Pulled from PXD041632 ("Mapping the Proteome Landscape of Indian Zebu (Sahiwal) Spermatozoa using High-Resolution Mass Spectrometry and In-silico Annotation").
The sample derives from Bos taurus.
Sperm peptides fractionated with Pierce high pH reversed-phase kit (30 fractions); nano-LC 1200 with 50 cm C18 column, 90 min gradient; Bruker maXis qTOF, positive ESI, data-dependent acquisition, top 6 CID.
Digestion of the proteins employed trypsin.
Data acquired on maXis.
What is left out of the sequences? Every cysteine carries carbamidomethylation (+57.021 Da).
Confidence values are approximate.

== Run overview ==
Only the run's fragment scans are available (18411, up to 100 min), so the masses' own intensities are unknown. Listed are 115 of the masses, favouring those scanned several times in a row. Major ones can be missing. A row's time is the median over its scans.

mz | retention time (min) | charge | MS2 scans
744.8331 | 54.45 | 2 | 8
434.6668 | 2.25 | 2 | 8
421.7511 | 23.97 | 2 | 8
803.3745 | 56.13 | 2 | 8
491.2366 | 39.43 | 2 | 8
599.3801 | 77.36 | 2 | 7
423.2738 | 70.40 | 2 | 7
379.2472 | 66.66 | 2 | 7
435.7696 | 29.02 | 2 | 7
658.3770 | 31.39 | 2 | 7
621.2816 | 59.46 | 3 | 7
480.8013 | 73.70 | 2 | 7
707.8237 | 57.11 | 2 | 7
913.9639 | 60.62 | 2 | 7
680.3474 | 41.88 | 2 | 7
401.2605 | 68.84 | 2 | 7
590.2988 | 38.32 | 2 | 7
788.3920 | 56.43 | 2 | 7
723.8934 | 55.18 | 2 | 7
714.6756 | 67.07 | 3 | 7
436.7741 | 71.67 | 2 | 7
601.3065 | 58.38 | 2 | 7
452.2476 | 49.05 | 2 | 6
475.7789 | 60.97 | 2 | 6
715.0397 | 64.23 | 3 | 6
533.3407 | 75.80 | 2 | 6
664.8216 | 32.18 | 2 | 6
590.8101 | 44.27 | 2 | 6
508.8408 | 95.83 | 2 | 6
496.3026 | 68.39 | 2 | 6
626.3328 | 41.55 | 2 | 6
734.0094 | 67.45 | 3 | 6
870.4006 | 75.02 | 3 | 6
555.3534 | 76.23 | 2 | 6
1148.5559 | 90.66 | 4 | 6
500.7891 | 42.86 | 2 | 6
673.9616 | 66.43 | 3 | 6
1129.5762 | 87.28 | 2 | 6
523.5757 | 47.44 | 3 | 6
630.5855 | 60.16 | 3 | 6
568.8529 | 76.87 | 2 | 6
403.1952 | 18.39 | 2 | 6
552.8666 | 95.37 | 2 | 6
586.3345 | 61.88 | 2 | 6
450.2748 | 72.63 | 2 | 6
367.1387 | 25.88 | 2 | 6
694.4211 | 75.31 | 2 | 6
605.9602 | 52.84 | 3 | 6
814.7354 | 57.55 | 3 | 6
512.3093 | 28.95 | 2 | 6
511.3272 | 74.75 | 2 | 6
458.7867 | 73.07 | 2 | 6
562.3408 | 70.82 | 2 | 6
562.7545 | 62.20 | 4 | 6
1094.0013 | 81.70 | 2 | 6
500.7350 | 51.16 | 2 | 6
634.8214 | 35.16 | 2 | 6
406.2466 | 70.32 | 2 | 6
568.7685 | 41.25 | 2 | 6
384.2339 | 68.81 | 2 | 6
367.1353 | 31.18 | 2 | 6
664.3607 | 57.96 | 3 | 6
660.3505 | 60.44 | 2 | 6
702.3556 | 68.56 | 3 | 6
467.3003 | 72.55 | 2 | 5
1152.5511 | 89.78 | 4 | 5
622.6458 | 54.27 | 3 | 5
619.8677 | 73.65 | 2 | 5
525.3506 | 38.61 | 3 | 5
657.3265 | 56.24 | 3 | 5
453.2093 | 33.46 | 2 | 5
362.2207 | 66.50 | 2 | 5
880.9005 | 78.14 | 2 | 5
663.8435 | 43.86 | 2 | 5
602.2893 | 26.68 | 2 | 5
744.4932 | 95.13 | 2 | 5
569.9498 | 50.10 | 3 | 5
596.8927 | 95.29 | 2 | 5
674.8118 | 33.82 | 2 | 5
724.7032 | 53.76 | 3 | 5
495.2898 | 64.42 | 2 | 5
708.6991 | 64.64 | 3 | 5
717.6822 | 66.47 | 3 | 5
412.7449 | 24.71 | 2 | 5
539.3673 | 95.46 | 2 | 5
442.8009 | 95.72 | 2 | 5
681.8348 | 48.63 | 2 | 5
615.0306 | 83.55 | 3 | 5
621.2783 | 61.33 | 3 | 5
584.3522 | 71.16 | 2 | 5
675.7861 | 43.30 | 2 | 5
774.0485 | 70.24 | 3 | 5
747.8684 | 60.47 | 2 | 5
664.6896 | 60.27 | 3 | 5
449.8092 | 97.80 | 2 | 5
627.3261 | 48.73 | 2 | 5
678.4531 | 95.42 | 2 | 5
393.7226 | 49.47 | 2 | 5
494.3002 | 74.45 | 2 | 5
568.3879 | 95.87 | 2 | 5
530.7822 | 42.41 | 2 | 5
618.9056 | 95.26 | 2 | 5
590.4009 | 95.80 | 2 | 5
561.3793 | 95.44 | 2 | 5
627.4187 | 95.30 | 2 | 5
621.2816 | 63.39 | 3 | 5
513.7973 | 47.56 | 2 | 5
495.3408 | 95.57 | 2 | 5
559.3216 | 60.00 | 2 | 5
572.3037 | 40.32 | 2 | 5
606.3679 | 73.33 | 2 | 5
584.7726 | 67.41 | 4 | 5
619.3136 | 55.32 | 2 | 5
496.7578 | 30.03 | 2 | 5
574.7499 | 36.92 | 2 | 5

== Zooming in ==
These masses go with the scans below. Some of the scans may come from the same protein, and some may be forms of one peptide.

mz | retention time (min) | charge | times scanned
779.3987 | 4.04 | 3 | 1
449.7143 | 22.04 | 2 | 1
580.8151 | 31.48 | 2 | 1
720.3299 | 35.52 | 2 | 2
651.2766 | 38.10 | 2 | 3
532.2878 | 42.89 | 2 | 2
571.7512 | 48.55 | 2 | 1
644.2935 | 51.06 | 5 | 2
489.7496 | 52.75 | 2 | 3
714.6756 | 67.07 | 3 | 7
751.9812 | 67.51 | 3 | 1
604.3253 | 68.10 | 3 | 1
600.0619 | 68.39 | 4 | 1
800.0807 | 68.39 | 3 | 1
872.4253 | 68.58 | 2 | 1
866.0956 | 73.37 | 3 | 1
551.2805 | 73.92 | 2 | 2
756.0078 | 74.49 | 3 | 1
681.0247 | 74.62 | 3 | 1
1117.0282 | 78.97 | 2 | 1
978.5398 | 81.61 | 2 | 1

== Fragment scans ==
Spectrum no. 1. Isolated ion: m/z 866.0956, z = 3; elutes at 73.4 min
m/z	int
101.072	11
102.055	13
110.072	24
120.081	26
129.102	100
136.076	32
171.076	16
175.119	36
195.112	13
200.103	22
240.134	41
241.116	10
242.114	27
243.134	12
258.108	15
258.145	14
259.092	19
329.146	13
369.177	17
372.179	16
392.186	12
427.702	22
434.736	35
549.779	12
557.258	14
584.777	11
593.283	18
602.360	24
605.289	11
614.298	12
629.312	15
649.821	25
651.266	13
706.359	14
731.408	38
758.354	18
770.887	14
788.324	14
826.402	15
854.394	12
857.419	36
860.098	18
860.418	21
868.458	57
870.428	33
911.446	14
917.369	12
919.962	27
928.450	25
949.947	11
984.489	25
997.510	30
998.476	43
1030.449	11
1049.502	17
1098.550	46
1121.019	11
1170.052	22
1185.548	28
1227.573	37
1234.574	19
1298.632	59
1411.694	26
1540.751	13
Candidate peptides:
  KEELEEVAQELAETEHENTVLR (very high)
Source protein: Outer dense fiber protein 2 (ODF2, Q2T9U2)
Ions assigned:
  1298.63 b11
  868.46 y7
  1098.55 y9
  240.13 b2-H2O
  731.41 y6
  1227.57 y10
  857.42 b7
  175.12 y1
  434.74 y7²⁺
  870.43 y15²⁺
  997.51 y8
  1185.55 b10
  919.96 y16²⁺
  1411.69 y12
  984.49 y17²⁺
  649.82 b11²⁺
  928.45 b8
  602.36 y5
  110.07 immonium H
  1170.05 y20²⁺
  200.10 int AQ
  860.42 p-NH3³⁺
  259.09 int EE
  1234.57 y21²⁺
  758.35 b6
  593.28 b10²⁺
  860.10 p-H2O³⁺
  369.18 b3-H2O
  826.40 y14-NH3²⁺
  629.31 b5
  258.11 int QE
  911.45 b8-NH3
  770.89 y13²⁺
  258.15 b2
  706.36 y12²⁺
  102.06 immonium E
  1540.75 y13
  329.15 int AQE
  243.13 int EL
  549.78 y9²⁺
  614.30 y10²⁺
  605.29 y10-H2O²⁺
  101.07 immonium Q
  584.78 b10-NH3²⁺
  241.12 b2-NH3

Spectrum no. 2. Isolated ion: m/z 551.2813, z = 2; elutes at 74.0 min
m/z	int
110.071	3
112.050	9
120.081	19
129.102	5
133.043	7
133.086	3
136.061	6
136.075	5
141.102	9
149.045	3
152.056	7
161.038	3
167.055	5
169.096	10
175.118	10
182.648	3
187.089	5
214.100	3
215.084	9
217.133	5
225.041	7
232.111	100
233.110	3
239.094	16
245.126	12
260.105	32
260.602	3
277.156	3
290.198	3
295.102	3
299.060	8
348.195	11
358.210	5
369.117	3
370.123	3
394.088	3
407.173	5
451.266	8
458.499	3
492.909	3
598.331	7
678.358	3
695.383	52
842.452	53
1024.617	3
Candidate peptides:
  CVFPFIYR (very high)
Source protein: Seminal plasma protein BSP-30 kDa (P81019)
Ions assigned:
  232.11 a2
  842.45 y6
  695.38 y5
  260.11 b2
  120.08 immonium F
  245.13 int FP
  348.20 y5²⁺
  175.12 y1
  451.27 y3
  133.04 a1
  598.33 y4
  136.08 immonium Y
  407.17 b3
  217.13 int FP-CO
  358.21 int PFI
  678.36 y5-NH3

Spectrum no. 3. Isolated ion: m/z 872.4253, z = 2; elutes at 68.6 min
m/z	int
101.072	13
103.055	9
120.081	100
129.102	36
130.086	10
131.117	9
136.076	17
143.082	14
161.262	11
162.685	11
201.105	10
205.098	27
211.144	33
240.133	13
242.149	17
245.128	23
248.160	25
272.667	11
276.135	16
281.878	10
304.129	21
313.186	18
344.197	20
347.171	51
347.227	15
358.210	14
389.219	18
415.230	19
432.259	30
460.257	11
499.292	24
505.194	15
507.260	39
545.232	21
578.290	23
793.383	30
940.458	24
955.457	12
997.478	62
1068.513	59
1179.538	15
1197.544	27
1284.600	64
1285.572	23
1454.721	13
Candidate peptides:
  AAFGLSEAGFNTACVTK (very high)
Source protein: Succinate dehydrogenase [ubiquinone] flavoprotein subunit, mitochondrial (SDHA, P31039)
Ions assigned:
  120.08 immonium F
  1284.60 y12
  997.48 y9
  1068.51 y10
  347.17 b4
  507.26 y4
  129.10 y1-H2O
  432.26 a5
  793.38 y7
  1197.54 y11
  205.10 int FG
  248.16 y2
  940.46 y8
  578.29 y5
  389.22 int AFGL
  276.14 int AFG
  1179.54 y11-H2O
  347.23 y3
  143.08 b2
  1454.72 y14
  460.26 b5
  130.09 y1-NH3

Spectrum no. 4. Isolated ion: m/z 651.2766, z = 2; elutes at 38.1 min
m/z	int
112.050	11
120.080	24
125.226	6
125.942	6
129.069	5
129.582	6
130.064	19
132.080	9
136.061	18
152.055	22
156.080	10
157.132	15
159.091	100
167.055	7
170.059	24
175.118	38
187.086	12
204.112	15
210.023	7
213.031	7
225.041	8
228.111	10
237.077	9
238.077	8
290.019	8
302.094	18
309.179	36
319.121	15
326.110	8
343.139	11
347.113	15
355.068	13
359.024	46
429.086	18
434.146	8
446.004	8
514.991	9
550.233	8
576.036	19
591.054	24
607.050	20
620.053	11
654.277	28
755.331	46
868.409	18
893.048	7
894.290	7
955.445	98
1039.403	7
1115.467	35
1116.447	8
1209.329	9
Candidate peptides:
  WCSLTSNYDR (very high)
Source protein: Seminal plasma protein BSP-30 kDa (P81019)
Ions assigned:
  159.09 immonium W
  955.45 y8
  755.33 y6
  175.12 y1
  1115.47 y9
  654.28 y5
  868.41 y7
  319.12 a2
  347.11 b2
  434.15 b3

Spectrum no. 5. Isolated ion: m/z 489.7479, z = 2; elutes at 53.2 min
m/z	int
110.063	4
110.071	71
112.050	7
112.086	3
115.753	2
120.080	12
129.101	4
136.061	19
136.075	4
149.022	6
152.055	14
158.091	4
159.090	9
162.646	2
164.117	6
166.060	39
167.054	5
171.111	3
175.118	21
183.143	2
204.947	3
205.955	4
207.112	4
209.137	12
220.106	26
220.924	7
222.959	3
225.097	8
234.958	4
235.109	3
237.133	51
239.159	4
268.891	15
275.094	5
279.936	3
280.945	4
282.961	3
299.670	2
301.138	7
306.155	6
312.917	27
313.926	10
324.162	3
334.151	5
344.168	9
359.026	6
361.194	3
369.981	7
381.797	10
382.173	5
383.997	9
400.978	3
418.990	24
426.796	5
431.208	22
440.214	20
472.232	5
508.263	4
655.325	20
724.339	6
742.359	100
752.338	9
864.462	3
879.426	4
Candidate peptides:
  VHSFFWR (very high)
Source protein: Seminal plasma protein BSP-30 kDa (P81019)
Ions assigned:
  742.36 y5
  110.07 immonium H
  237.13 b2
  431.21 y6-H2O²⁺
  175.12 y1
  655.33 y4
  440.21 y6²⁺
  209.14 a2
  120.08 immonium F
  344.17 y2-NH3
  159.09 immonium W
  225.10 int HS
  306.16 b3-H2O
  724.34 y5-H2O
  382.17 int SFF
  334.15 int FW
  879.43 y6
  158.09 y1-NH3
  508.26 y3
  324.16 b3
  112.09 immonium R-NH3
  361.19 y2

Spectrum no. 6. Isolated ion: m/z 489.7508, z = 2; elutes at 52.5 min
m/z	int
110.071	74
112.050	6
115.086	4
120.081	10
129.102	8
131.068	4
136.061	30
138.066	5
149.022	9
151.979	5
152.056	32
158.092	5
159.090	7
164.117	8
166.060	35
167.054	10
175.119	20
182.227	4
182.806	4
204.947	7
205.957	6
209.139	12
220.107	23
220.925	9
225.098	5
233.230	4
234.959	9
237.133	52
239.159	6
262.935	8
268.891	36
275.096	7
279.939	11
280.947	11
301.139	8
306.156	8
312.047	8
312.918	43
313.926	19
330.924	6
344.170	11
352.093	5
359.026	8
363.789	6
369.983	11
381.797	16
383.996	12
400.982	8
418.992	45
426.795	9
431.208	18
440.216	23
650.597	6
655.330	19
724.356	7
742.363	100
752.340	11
The same precursor as scan 5. Recurring here: that scan's b2, y1, y4, y5 and y6²⁺.
Candidate peptides:
  VHSFFWR (high)
Source protein: Seminal plasma protein BSP-30 kDa (P81019)
Ions assigned:
  742.36 y5
  110.07 immonium H
  237.13 b2
  440.22 y6²⁺
  175.12 y1
  655.33 y4
  431.21 y6-H2O²⁺
  209.14 a2
  344.17 y2-NH3
  120.08 immonium F
  306.16 b3-H2O
  159.09 immonium W
  724.36 y5-H2O
  225.10 int HS
  158.09 y1-NH3

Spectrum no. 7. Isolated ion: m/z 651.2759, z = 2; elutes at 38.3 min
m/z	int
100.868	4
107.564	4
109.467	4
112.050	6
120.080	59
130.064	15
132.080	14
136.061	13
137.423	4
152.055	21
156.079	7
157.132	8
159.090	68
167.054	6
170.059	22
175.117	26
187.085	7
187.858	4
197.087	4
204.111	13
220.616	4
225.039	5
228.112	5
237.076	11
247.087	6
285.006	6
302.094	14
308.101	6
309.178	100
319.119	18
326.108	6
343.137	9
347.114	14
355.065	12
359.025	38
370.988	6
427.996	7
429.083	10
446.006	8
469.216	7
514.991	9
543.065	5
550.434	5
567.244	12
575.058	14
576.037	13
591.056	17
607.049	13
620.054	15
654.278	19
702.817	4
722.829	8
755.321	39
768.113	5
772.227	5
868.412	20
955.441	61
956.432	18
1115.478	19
Same precursor as scan 4 and at about the same time. Recurring here: scan 4's b2, y1, y5, y6, y7, y8 and y9.
Candidate peptides:
  WCSLTSNYDR (very high)
Source protein: Seminal plasma protein BSP-30 kDa (P81019)
Ions assigned:
  159.09 immonium W
  955.44 y8
  755.32 y6
  175.12 y1
  868.41 y7
  1115.48 y9
  654.28 y5
  319.12 a2
  347.11 b2
  567.24 y4
  469.22 y8-H2O²⁺

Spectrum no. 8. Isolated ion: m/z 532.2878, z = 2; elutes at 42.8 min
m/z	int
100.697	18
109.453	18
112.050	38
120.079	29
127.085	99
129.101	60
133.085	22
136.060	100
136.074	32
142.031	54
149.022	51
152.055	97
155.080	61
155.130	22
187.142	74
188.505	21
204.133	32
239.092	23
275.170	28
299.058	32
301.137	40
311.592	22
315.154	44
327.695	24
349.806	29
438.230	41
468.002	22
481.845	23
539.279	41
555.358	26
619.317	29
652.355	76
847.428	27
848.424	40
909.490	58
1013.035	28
Candidate peptides:
  GPSGLLTYAGK (very high)
Source protein: NADH-cytochrome b5 reductase 1 (CYB5R1, Q3MHW9)
Ions assigned:
  127.09 a2
  652.36 y6
  155.08 b2
  129.10 y1-H2O
  909.49 y9
  539.28 y5
  438.23 y4
  136.07 immonium Y
  204.13 y2
  275.17 y3

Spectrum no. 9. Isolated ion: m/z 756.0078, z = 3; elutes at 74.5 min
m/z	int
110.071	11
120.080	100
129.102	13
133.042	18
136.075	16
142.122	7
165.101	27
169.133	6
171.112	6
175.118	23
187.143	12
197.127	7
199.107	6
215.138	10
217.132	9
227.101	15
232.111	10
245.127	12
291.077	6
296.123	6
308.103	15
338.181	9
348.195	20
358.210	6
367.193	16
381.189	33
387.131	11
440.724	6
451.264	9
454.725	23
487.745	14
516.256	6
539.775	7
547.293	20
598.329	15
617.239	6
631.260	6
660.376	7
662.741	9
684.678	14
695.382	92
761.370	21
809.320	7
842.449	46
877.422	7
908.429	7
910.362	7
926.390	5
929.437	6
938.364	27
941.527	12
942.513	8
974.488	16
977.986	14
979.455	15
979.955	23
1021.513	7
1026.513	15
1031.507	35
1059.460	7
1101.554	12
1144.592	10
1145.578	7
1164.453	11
Candidate peptides:
  FCTERDEPECVFPFIYR selected as M+1 (very high)
Source protein: Seminal plasma protein BSP-30 kDa (P81019)
Ions assigned:
  120.08 immonium F
  695.38 y5
  842.45 y6
  938.36 b7
  979.96 y15²⁺ iso1
  175.12 y1
  348.20 y5²⁺
  133.04 immonium C(cam)
  136.08 immonium Y
  979.46 y15²⁺
  308.10 b2
  598.33 y4
  227.10 int EP
  245.13 int FP
  941.53 y7
  1101.55 y8
  387.13 int PEC
  1164.45 b9
  662.74 b10²⁺
  217.13 int FP-CO
  451.26 y3
  338.18 y2
  1059.46 y16²⁺
  809.32 b6
  910.36 a7
  358.21 int PFI
  199.11 int EP-CO

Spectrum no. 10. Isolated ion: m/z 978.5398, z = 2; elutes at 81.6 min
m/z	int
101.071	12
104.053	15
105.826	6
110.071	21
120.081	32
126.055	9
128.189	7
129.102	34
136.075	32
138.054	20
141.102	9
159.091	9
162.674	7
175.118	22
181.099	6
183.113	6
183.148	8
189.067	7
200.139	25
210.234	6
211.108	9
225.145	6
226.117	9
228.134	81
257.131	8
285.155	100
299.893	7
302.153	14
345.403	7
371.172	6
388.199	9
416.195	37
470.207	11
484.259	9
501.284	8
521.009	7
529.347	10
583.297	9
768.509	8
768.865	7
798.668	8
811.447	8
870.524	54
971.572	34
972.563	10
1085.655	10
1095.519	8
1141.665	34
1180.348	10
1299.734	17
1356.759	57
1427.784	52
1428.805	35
Candidate peptides:
  NLGMIAGGTGITPMLQLIR (very high)
Source protein: NADH-cytochrome b5 reductase 1 (CYB5R1, Q3MHW9)
Ions assigned:
  285.16 b3
  228.13 b2
  1356.76 y13
  870.52 y7
  1427.78 y14
  416.20 b4
  1141.67 y10
  971.57 y8
  200.14 a2
  175.12 y1
  1299.73 y12
  104.05 immonium M
  302.15 int LGM
  101.07 immonium Q
  529.35 y4
  388.20 a4
  583.30 b6-NH3
  211.11 b2-NH3
  189.07 int GM

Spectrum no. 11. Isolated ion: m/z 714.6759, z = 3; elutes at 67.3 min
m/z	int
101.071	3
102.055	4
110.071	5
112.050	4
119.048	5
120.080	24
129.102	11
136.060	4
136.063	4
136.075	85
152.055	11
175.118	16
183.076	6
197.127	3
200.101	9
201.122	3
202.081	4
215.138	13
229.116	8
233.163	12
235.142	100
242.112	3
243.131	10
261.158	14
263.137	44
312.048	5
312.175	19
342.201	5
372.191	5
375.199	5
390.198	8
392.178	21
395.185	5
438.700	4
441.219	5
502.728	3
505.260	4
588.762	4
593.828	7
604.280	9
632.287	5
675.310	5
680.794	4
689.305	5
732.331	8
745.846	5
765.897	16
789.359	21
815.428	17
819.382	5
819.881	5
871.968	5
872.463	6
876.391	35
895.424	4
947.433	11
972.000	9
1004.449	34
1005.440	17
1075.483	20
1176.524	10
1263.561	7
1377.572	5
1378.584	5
Candidate peptides:
  YVELFLNSTAGASGGAYEHR (very high)
Source protein: Heterogeneous nuclear ribonucleoprotein H1 (HNRNPH1, A0A3Q1MIM4)
Ions assigned:
  235.14 a2
  136.08 immonium Y
  263.14 b2
  876.39 y8
  1004.45 y10
  120.08 immonium F
  392.18 b3
  789.36 y7
  1075.48 y11
  312.18 y2
  175.12 y1
  261.16 int LF
  215.14 int EL-CO
  233.16 int LF-CO
  947.43 y9
  243.13 int EL
  1176.52 y12
  200.10 int AGA
  604.28 y4
  390.20 int ELF
  732.33 y6
  229.12 int VE
  1263.56 y13
  441.22 y3
  675.31 y5
  110.07 immonium H
  375.20 int FLN
  819.88 y16²⁺ iso1
  689.31 y14²⁺
  745.85 y15²⁺
  632.29 y13²⁺
  372.19 int ELF-H2O
  342.20 int VEL
  395.19 y7²⁺
  819.38 y16²⁺
  680.79 y14-NH3²⁺
  438.70 y8²⁺
  102.06 immonium E
  202.08 int NS
  505.26 b4
  588.76 y12²⁺
  201.12 int VE-CO
  502.73 y10²⁺

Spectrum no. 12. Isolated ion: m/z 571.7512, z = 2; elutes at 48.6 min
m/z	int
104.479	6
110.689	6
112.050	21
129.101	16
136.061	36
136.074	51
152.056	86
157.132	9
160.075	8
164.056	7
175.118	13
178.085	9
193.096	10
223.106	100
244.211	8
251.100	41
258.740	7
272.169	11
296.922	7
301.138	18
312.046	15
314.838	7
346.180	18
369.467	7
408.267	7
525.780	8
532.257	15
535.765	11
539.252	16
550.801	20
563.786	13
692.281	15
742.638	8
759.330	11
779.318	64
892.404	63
Candidate peptides:
  SYLSCWGNR (very high)
Source protein: Beta-defensin 10 (DEFB10, P46168)
Ions assigned:
  223.11 a2
  779.32 y6
  892.40 y7
  136.07 immonium Y
  251.10 b2
  346.18 y3
  692.28 y5
  532.26 y4
  175.12 y1

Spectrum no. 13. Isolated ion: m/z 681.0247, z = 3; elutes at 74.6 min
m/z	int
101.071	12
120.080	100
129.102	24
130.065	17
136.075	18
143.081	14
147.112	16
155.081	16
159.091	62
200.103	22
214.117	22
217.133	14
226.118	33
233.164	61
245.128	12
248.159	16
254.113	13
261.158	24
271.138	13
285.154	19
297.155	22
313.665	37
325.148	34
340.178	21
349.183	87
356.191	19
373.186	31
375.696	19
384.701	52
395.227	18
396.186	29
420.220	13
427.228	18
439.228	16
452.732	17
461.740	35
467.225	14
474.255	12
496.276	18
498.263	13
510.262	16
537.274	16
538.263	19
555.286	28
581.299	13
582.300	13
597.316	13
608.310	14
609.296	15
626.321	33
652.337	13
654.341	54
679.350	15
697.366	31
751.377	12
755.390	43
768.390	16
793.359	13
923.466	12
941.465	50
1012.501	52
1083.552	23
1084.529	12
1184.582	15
Candidate peptides:
  AAAAAAAAAATRETWRAASPR (high)
Source protein: SRR1 domain containing (SRRD, E1BFS3)
Ions assigned:
  159.09 immonium W
  214.12 b3
  356.19 b5
  285.15 b4
  427.23 b6
  537.27 y9²⁺
  143.08 b2
  498.26 b7

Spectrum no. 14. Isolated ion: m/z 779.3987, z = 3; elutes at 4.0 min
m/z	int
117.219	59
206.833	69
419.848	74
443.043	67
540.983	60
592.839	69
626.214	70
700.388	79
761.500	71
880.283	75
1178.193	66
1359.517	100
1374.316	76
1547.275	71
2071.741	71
Candidate peptides: unassigned

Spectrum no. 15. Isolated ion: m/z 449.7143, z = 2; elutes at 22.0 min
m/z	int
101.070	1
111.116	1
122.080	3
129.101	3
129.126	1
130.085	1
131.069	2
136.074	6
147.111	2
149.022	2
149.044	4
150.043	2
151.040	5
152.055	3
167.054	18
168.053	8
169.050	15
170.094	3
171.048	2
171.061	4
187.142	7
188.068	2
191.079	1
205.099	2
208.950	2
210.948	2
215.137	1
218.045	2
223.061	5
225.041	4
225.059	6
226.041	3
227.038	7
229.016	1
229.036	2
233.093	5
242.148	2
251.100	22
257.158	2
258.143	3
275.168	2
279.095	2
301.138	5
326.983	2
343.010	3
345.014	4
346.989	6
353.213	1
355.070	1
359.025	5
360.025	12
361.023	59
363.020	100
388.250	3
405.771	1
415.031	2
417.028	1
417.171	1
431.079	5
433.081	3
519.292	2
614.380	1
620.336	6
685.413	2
Candidate peptides:
  DYTMLQK (high)
Source protein: Outer dense fiber protein 2 (ODF2, Q2T9U2)
Ions assigned:
  251.10 a2
  620.34 y5
  136.07 immonium Y
  258.14 y2-NH3
  129.10 y1-H2O
  388.25 y3
  147.11 y1
  275.17 y2
  279.10 b2
  257.16 y2-H2O
  519.29 y4
  101.07 immonium Q
  130.09 y1-NH3

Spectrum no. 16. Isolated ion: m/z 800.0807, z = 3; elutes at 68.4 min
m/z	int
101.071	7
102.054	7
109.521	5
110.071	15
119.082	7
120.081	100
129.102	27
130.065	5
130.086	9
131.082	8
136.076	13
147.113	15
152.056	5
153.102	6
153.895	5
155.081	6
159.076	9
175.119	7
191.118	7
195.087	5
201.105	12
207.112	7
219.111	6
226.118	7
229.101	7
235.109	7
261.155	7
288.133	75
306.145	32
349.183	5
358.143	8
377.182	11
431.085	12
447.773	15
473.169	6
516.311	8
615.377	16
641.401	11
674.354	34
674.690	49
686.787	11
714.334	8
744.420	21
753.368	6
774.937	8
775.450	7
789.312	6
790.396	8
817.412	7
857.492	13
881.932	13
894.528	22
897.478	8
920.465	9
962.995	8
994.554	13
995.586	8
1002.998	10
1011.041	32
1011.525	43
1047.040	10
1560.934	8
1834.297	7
Candidate peptides:
  ASFAPMEDKLN[+0.9840]QAHIEVQQLK (moderate)
  ASFAPMEDKLNQ[+0.9840]AHIEVQQLK (very low)
Source protein: Outer dense fiber protein 2 (ODF2, Q2T9U2)
Ions assigned (best match):
  120.08 immonium F
  288.13 b3-H2O
  1011.53 y17²⁺
  306.15 b3
  129.10 y1-H2O
  744.42 y6
  615.38 y5
  110.07 immonium H
  147.11 y1
  994.55 y8
  857.49 y7
  201.11 int PM-CO
  377.18 b4
  1047.04 y18²⁺
  1003.00 y17-NH3²⁺
  130.09 y1-NH3
  159.08 b2
  963.00 y16²⁺
  897.48 y15²⁺
  516.31 y4
  358.14 int PME
  131.08 a2
  101.07 immonium Q
  775.45 y13²⁺
  191.12 int FA-CO
  235.11 int SF
  229.10 int PM
  102.05 immonium E
  207.11 int SF-CO
  473.17 int PMED
  219.11 int FA

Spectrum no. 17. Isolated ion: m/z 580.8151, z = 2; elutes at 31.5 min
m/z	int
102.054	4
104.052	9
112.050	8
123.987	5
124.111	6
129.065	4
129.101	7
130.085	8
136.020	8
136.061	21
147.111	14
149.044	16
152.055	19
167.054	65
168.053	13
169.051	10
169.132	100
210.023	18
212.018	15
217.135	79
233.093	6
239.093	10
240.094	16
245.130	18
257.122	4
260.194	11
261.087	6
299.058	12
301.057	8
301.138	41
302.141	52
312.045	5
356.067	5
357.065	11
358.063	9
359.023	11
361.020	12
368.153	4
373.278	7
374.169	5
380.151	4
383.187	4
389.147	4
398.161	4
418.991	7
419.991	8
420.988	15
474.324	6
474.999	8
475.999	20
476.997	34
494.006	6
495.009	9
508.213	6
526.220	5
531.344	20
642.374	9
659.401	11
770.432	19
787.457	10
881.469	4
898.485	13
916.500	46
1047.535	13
Candidate peptides:
  LMEQQGTLLK (very high)
Source protein: Outer dense fiber protein 2 (ODF2, Q2T9U2)
Ions assigned:
  217.14 a2
  916.50 y8
  531.34 y5
  770.43 y7-NH3
  245.13 b2
  147.11 y1
  898.49 y8-H2O
  1047.54 y9
  659.40 y6
  260.19 y2
  787.46 y7
  104.05 immonium M
  642.37 y6-NH3
  130.09 y1-NH3
  129.10 y1-H2O
  373.28 y3
  474.32 y4
  374.17 b3
  389.15 int MEQ
  102.05 immonium E

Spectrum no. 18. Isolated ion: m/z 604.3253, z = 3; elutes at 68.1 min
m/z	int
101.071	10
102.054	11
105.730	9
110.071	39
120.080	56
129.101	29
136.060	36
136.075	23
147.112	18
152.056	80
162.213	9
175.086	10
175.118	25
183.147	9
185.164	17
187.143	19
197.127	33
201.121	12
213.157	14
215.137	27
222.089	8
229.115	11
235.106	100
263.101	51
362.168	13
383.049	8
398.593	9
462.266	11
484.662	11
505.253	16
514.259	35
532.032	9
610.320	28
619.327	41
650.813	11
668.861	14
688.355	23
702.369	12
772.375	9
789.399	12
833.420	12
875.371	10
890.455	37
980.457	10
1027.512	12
Candidate peptides:
  DFVIVPLHTTPETSVR (very high)
Source protein: Deoxyribonuclease (DNASE1L3, F1MGQ1)
Ions assigned:
  235.11 a2
  120.08 immonium F
  263.10 b2
  619.33 y11²⁺
  110.07 immonium H
  890.46 y8
  514.26 y9²⁺
  197.13 int VP
  610.32 y11-H2O²⁺
  175.12 y1
  688.36 y6
  185.16 int VI-CO
  505.25 y9-H2O²⁺
  668.86 y12²⁺
  213.16 int VI
  362.17 b3
  789.40 y7
  1027.51 y9
  102.05 immonium E
  462.27 y4
  772.38 y7-NH3

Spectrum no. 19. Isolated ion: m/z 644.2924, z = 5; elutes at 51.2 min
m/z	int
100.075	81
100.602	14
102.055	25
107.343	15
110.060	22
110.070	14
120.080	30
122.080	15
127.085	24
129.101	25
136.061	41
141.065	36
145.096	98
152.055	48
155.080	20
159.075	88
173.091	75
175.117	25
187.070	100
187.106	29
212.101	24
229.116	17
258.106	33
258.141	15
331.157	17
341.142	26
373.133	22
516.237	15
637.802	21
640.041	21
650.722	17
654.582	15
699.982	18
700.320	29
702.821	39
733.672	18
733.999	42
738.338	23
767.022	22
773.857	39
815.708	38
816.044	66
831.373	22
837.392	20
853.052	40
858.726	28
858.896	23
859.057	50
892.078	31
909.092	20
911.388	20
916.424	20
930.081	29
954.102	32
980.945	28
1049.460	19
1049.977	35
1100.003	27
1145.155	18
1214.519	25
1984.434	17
Candidate peptides:
  ATGEADVEFVTHEDAVAAM[+15.9949]SKDKNNMQHR (high)
Source protein: Heterogeneous nuclear ribonucleoprotein H3 (HNRNPH3, A0A3Q1N8Z4)
Ions assigned:
  145.10 a2
  173.09 b2
  816.04 y21³⁺ iso1
  859.06 y22³⁺ iso1
  702.82 y11²⁺
  773.86 y13²⁺
  815.71 y21³⁺
  258.11 int GEA
  120.08 immonium F
  930.08 y24³⁺
  700.32 y18³⁺ iso1
  980.95 b19²⁺
  858.73 y22³⁺
  1100.00 y19²⁺
  341.14 b4-H2O
  175.12 y1
  102.06 immonium E
  212.10 b3-H2O
  738.34 y12²⁺
  858.90 y15²⁺
  373.13 int GEAD
  155.08 b2-H2O
  916.42 y16²⁺
  1049.46 y28³⁺
  733.67 y19³⁺
  699.98 y18³⁺
  229.12 y5³⁺
  331.16 int SKD
  516.24 y13³⁺
  110.07 immonium H

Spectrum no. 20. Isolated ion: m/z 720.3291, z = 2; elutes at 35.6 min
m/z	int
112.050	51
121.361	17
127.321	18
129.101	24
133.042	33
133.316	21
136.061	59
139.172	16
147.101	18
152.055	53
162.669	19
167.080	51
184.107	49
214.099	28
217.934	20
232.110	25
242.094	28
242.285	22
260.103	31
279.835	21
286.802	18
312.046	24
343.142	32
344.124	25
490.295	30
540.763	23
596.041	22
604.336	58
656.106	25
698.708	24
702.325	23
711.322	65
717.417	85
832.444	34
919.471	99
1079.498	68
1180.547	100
Candidate peptides:
  QMTCSDINTLTR (very high)
Source protein: Outer dense fiber protein 2 (ODF2, Q2T9U2)
Ions assigned:
  1180.55 y10
  919.47 y8
  717.42 y6
  1079.50 y9
  711.32 p-H2O²⁺
  604.34 y5
  832.44 y7
  133.04 immonium C(cam)
  343.14 b3-H2O
  260.10 b2
  490.30 y4
  242.09 b2-H2O
  344.12 b3-NH3
  232.11 a2

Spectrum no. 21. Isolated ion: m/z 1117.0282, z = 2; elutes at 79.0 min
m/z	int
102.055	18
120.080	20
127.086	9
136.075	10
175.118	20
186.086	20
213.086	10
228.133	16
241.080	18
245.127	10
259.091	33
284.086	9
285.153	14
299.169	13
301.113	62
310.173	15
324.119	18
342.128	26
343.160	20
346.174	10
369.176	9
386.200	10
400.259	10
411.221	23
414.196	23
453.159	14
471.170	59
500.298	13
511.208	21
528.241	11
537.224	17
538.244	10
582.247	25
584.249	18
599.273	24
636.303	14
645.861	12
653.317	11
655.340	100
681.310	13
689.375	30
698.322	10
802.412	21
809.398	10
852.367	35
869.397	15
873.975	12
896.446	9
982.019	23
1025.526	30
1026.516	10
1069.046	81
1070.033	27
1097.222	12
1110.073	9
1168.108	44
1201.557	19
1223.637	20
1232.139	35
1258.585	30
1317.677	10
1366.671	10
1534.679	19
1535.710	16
Candidate peptides:
  ANDLNAVFEGPACAFPFTYK selected as M+1 (very high)
Source protein: Seminal plasma protein BSP-30 kDa (P81019)
Ions assigned:
  655.34 y5
  301.11 b3
  1258.59 y11
  582.25 b6-NH3
  599.27 b6
  414.20 b4
  411.22 y3
  802.41 y6
  511.21 b5-NH3
  120.08 immonium F
  186.09 b2
  343.16 int NDL
  1534.68 y13
  1201.56 y10
  102.06 immonium E
  310.17 y2
  285.15 int NAV
  299.17 int LNA
  681.31 b7-NH3
  528.24 b5
  136.08 immonium Y
  346.17 int PFT
  386.20 a4
  284.09 b3-NH3

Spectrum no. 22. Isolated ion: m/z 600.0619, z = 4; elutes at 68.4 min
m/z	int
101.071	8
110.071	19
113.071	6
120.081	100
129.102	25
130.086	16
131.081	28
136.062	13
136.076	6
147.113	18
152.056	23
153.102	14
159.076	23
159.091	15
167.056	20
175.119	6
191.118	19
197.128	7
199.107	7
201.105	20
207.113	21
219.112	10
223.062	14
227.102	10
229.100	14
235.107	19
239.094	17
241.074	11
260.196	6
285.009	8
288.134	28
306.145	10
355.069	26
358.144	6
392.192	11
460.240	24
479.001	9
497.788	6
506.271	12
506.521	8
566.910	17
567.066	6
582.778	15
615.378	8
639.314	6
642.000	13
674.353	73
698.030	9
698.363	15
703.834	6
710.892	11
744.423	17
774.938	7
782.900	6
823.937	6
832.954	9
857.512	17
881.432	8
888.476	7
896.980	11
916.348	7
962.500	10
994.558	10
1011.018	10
Candidate peptides:
  ASFAPMEDKLNQAHIEVQQLK (very high)
Source protein: Outer dense fiber protein 2 (ODF2, Q2T9U2)
Ions assigned:
  120.08 immonium F
  674.35 y17³⁺
  288.13 b3-H2O
  131.08 a2
  129.10 y1-H2O
  159.08 b2
  207.11 int SF-CO
  201.11 int PM-CO
  235.11 int SF
  110.07 immonium H
  191.12 int FA-CO
  147.11 y1
  857.51 y7
  744.42 y6
  130.09 y1-NH3
  698.36 y18³⁺ iso1
  229.10 int PM
  642.00 y16³⁺
  710.89 y12²⁺
  896.98 y15²⁺
  994.56 y8
  962.50 y16²⁺
  1011.02 y17²⁺
  219.11 int FA
  306.15 b3
  698.03 y18³⁺
  615.38 y5
  101.07 immonium Q
  888.48 y15-NH3²⁺
  774.94 y13²⁺
  497.79 y8²⁺
  260.20 y2
  823.94 y14-NH3²⁺
  358.14 int PME

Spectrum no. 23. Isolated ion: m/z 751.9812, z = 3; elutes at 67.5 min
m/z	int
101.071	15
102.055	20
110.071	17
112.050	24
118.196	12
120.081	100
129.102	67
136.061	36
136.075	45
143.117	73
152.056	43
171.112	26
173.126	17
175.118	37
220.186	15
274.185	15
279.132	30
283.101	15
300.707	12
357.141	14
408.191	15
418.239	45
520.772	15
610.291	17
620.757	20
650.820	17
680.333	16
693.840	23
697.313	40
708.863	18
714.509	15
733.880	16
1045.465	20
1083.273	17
Candidate peptides: no reliable match

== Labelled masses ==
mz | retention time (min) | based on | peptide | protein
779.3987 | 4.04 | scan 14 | no label | -
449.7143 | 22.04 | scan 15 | DYTMLQK | ODF2
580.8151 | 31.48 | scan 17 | LMEQQGTLLK | ODF2
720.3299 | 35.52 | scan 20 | QMTCSDINTLTR | ODF2
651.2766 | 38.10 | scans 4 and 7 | WCSLTSNYDR | Seminal plasma protein BSP-30 kDa (P81019)
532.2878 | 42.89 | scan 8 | GPSGLLTYAGK | CYB5R1
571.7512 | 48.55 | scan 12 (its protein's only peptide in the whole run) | SYLSCWGNR | DEFB10 (rests on one peptide)
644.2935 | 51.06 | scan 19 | ATGEADVEFVTHEDAVAAM[+15.9949]SKDKNNMQHR | HNRNPH3
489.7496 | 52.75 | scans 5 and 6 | VHSFFWR | Seminal plasma protein BSP-30 kDa (P81019)
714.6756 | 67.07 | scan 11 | YVELFLNSTAGASGGAYEHR | HNRNPH1
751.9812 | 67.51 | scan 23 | no label | -
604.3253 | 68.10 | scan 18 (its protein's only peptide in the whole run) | DFVIVPLHTTPETSVR | DNASE1L3 (rests on one peptide)
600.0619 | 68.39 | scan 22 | ASFAPMEDKLNQAHIEVQQLK | ODF2
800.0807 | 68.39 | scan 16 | ASFAPMEDKLN[+0.9840]QAHIEVQQLK (site uncertain) | ODF2
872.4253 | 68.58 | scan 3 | AAFGLSEAGFNTACVTK | SDHA
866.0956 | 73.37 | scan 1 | KEELEEVAQELAETEHENTVLR | ODF2
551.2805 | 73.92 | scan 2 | CVFPFIYR | Seminal plasma protein BSP-30 kDa (P81019)
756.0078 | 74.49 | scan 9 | FCTERDEPECVFPFIYR selected as M+1 | Seminal plasma protein BSP-30 kDa (P81019)
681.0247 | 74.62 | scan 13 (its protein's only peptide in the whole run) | AAAAAAAAAATRETWRAASPR | SRRD (rests on one peptide)
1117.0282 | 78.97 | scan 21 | ANDLNAVFEGPACAFPFTYK selected as M+1 | Seminal plasma protein BSP-30 kDa (P81019)
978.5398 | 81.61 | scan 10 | NLGMIAGGTGITPMLQLIR | CYB5R1

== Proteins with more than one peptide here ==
- Scans 1, 15, 16, 17, 20 and 22: 5 peptides of Outer dense fiber protein 2 (ODF2, Q2T9U2). These scans cover residues 159-180, 191-197, 240-251, 286-295 and 513-533 of its 657 residues.
- Scans 2, 4, 5, 6, 7, 9 and 21: 5 peptides of Seminal plasma protein BSP-30 kDa (P81019). These scans cover residues 85-104, 133-149, 159-165 and 167-176 of its 183 residues.
- Scans 8 and 10: 2 peptides of NADH-cytochrome b5 reductase 1 (CYB5R1, Q3MHW9). These scans cover residues 148-158 and 178-196 of its 305 residues.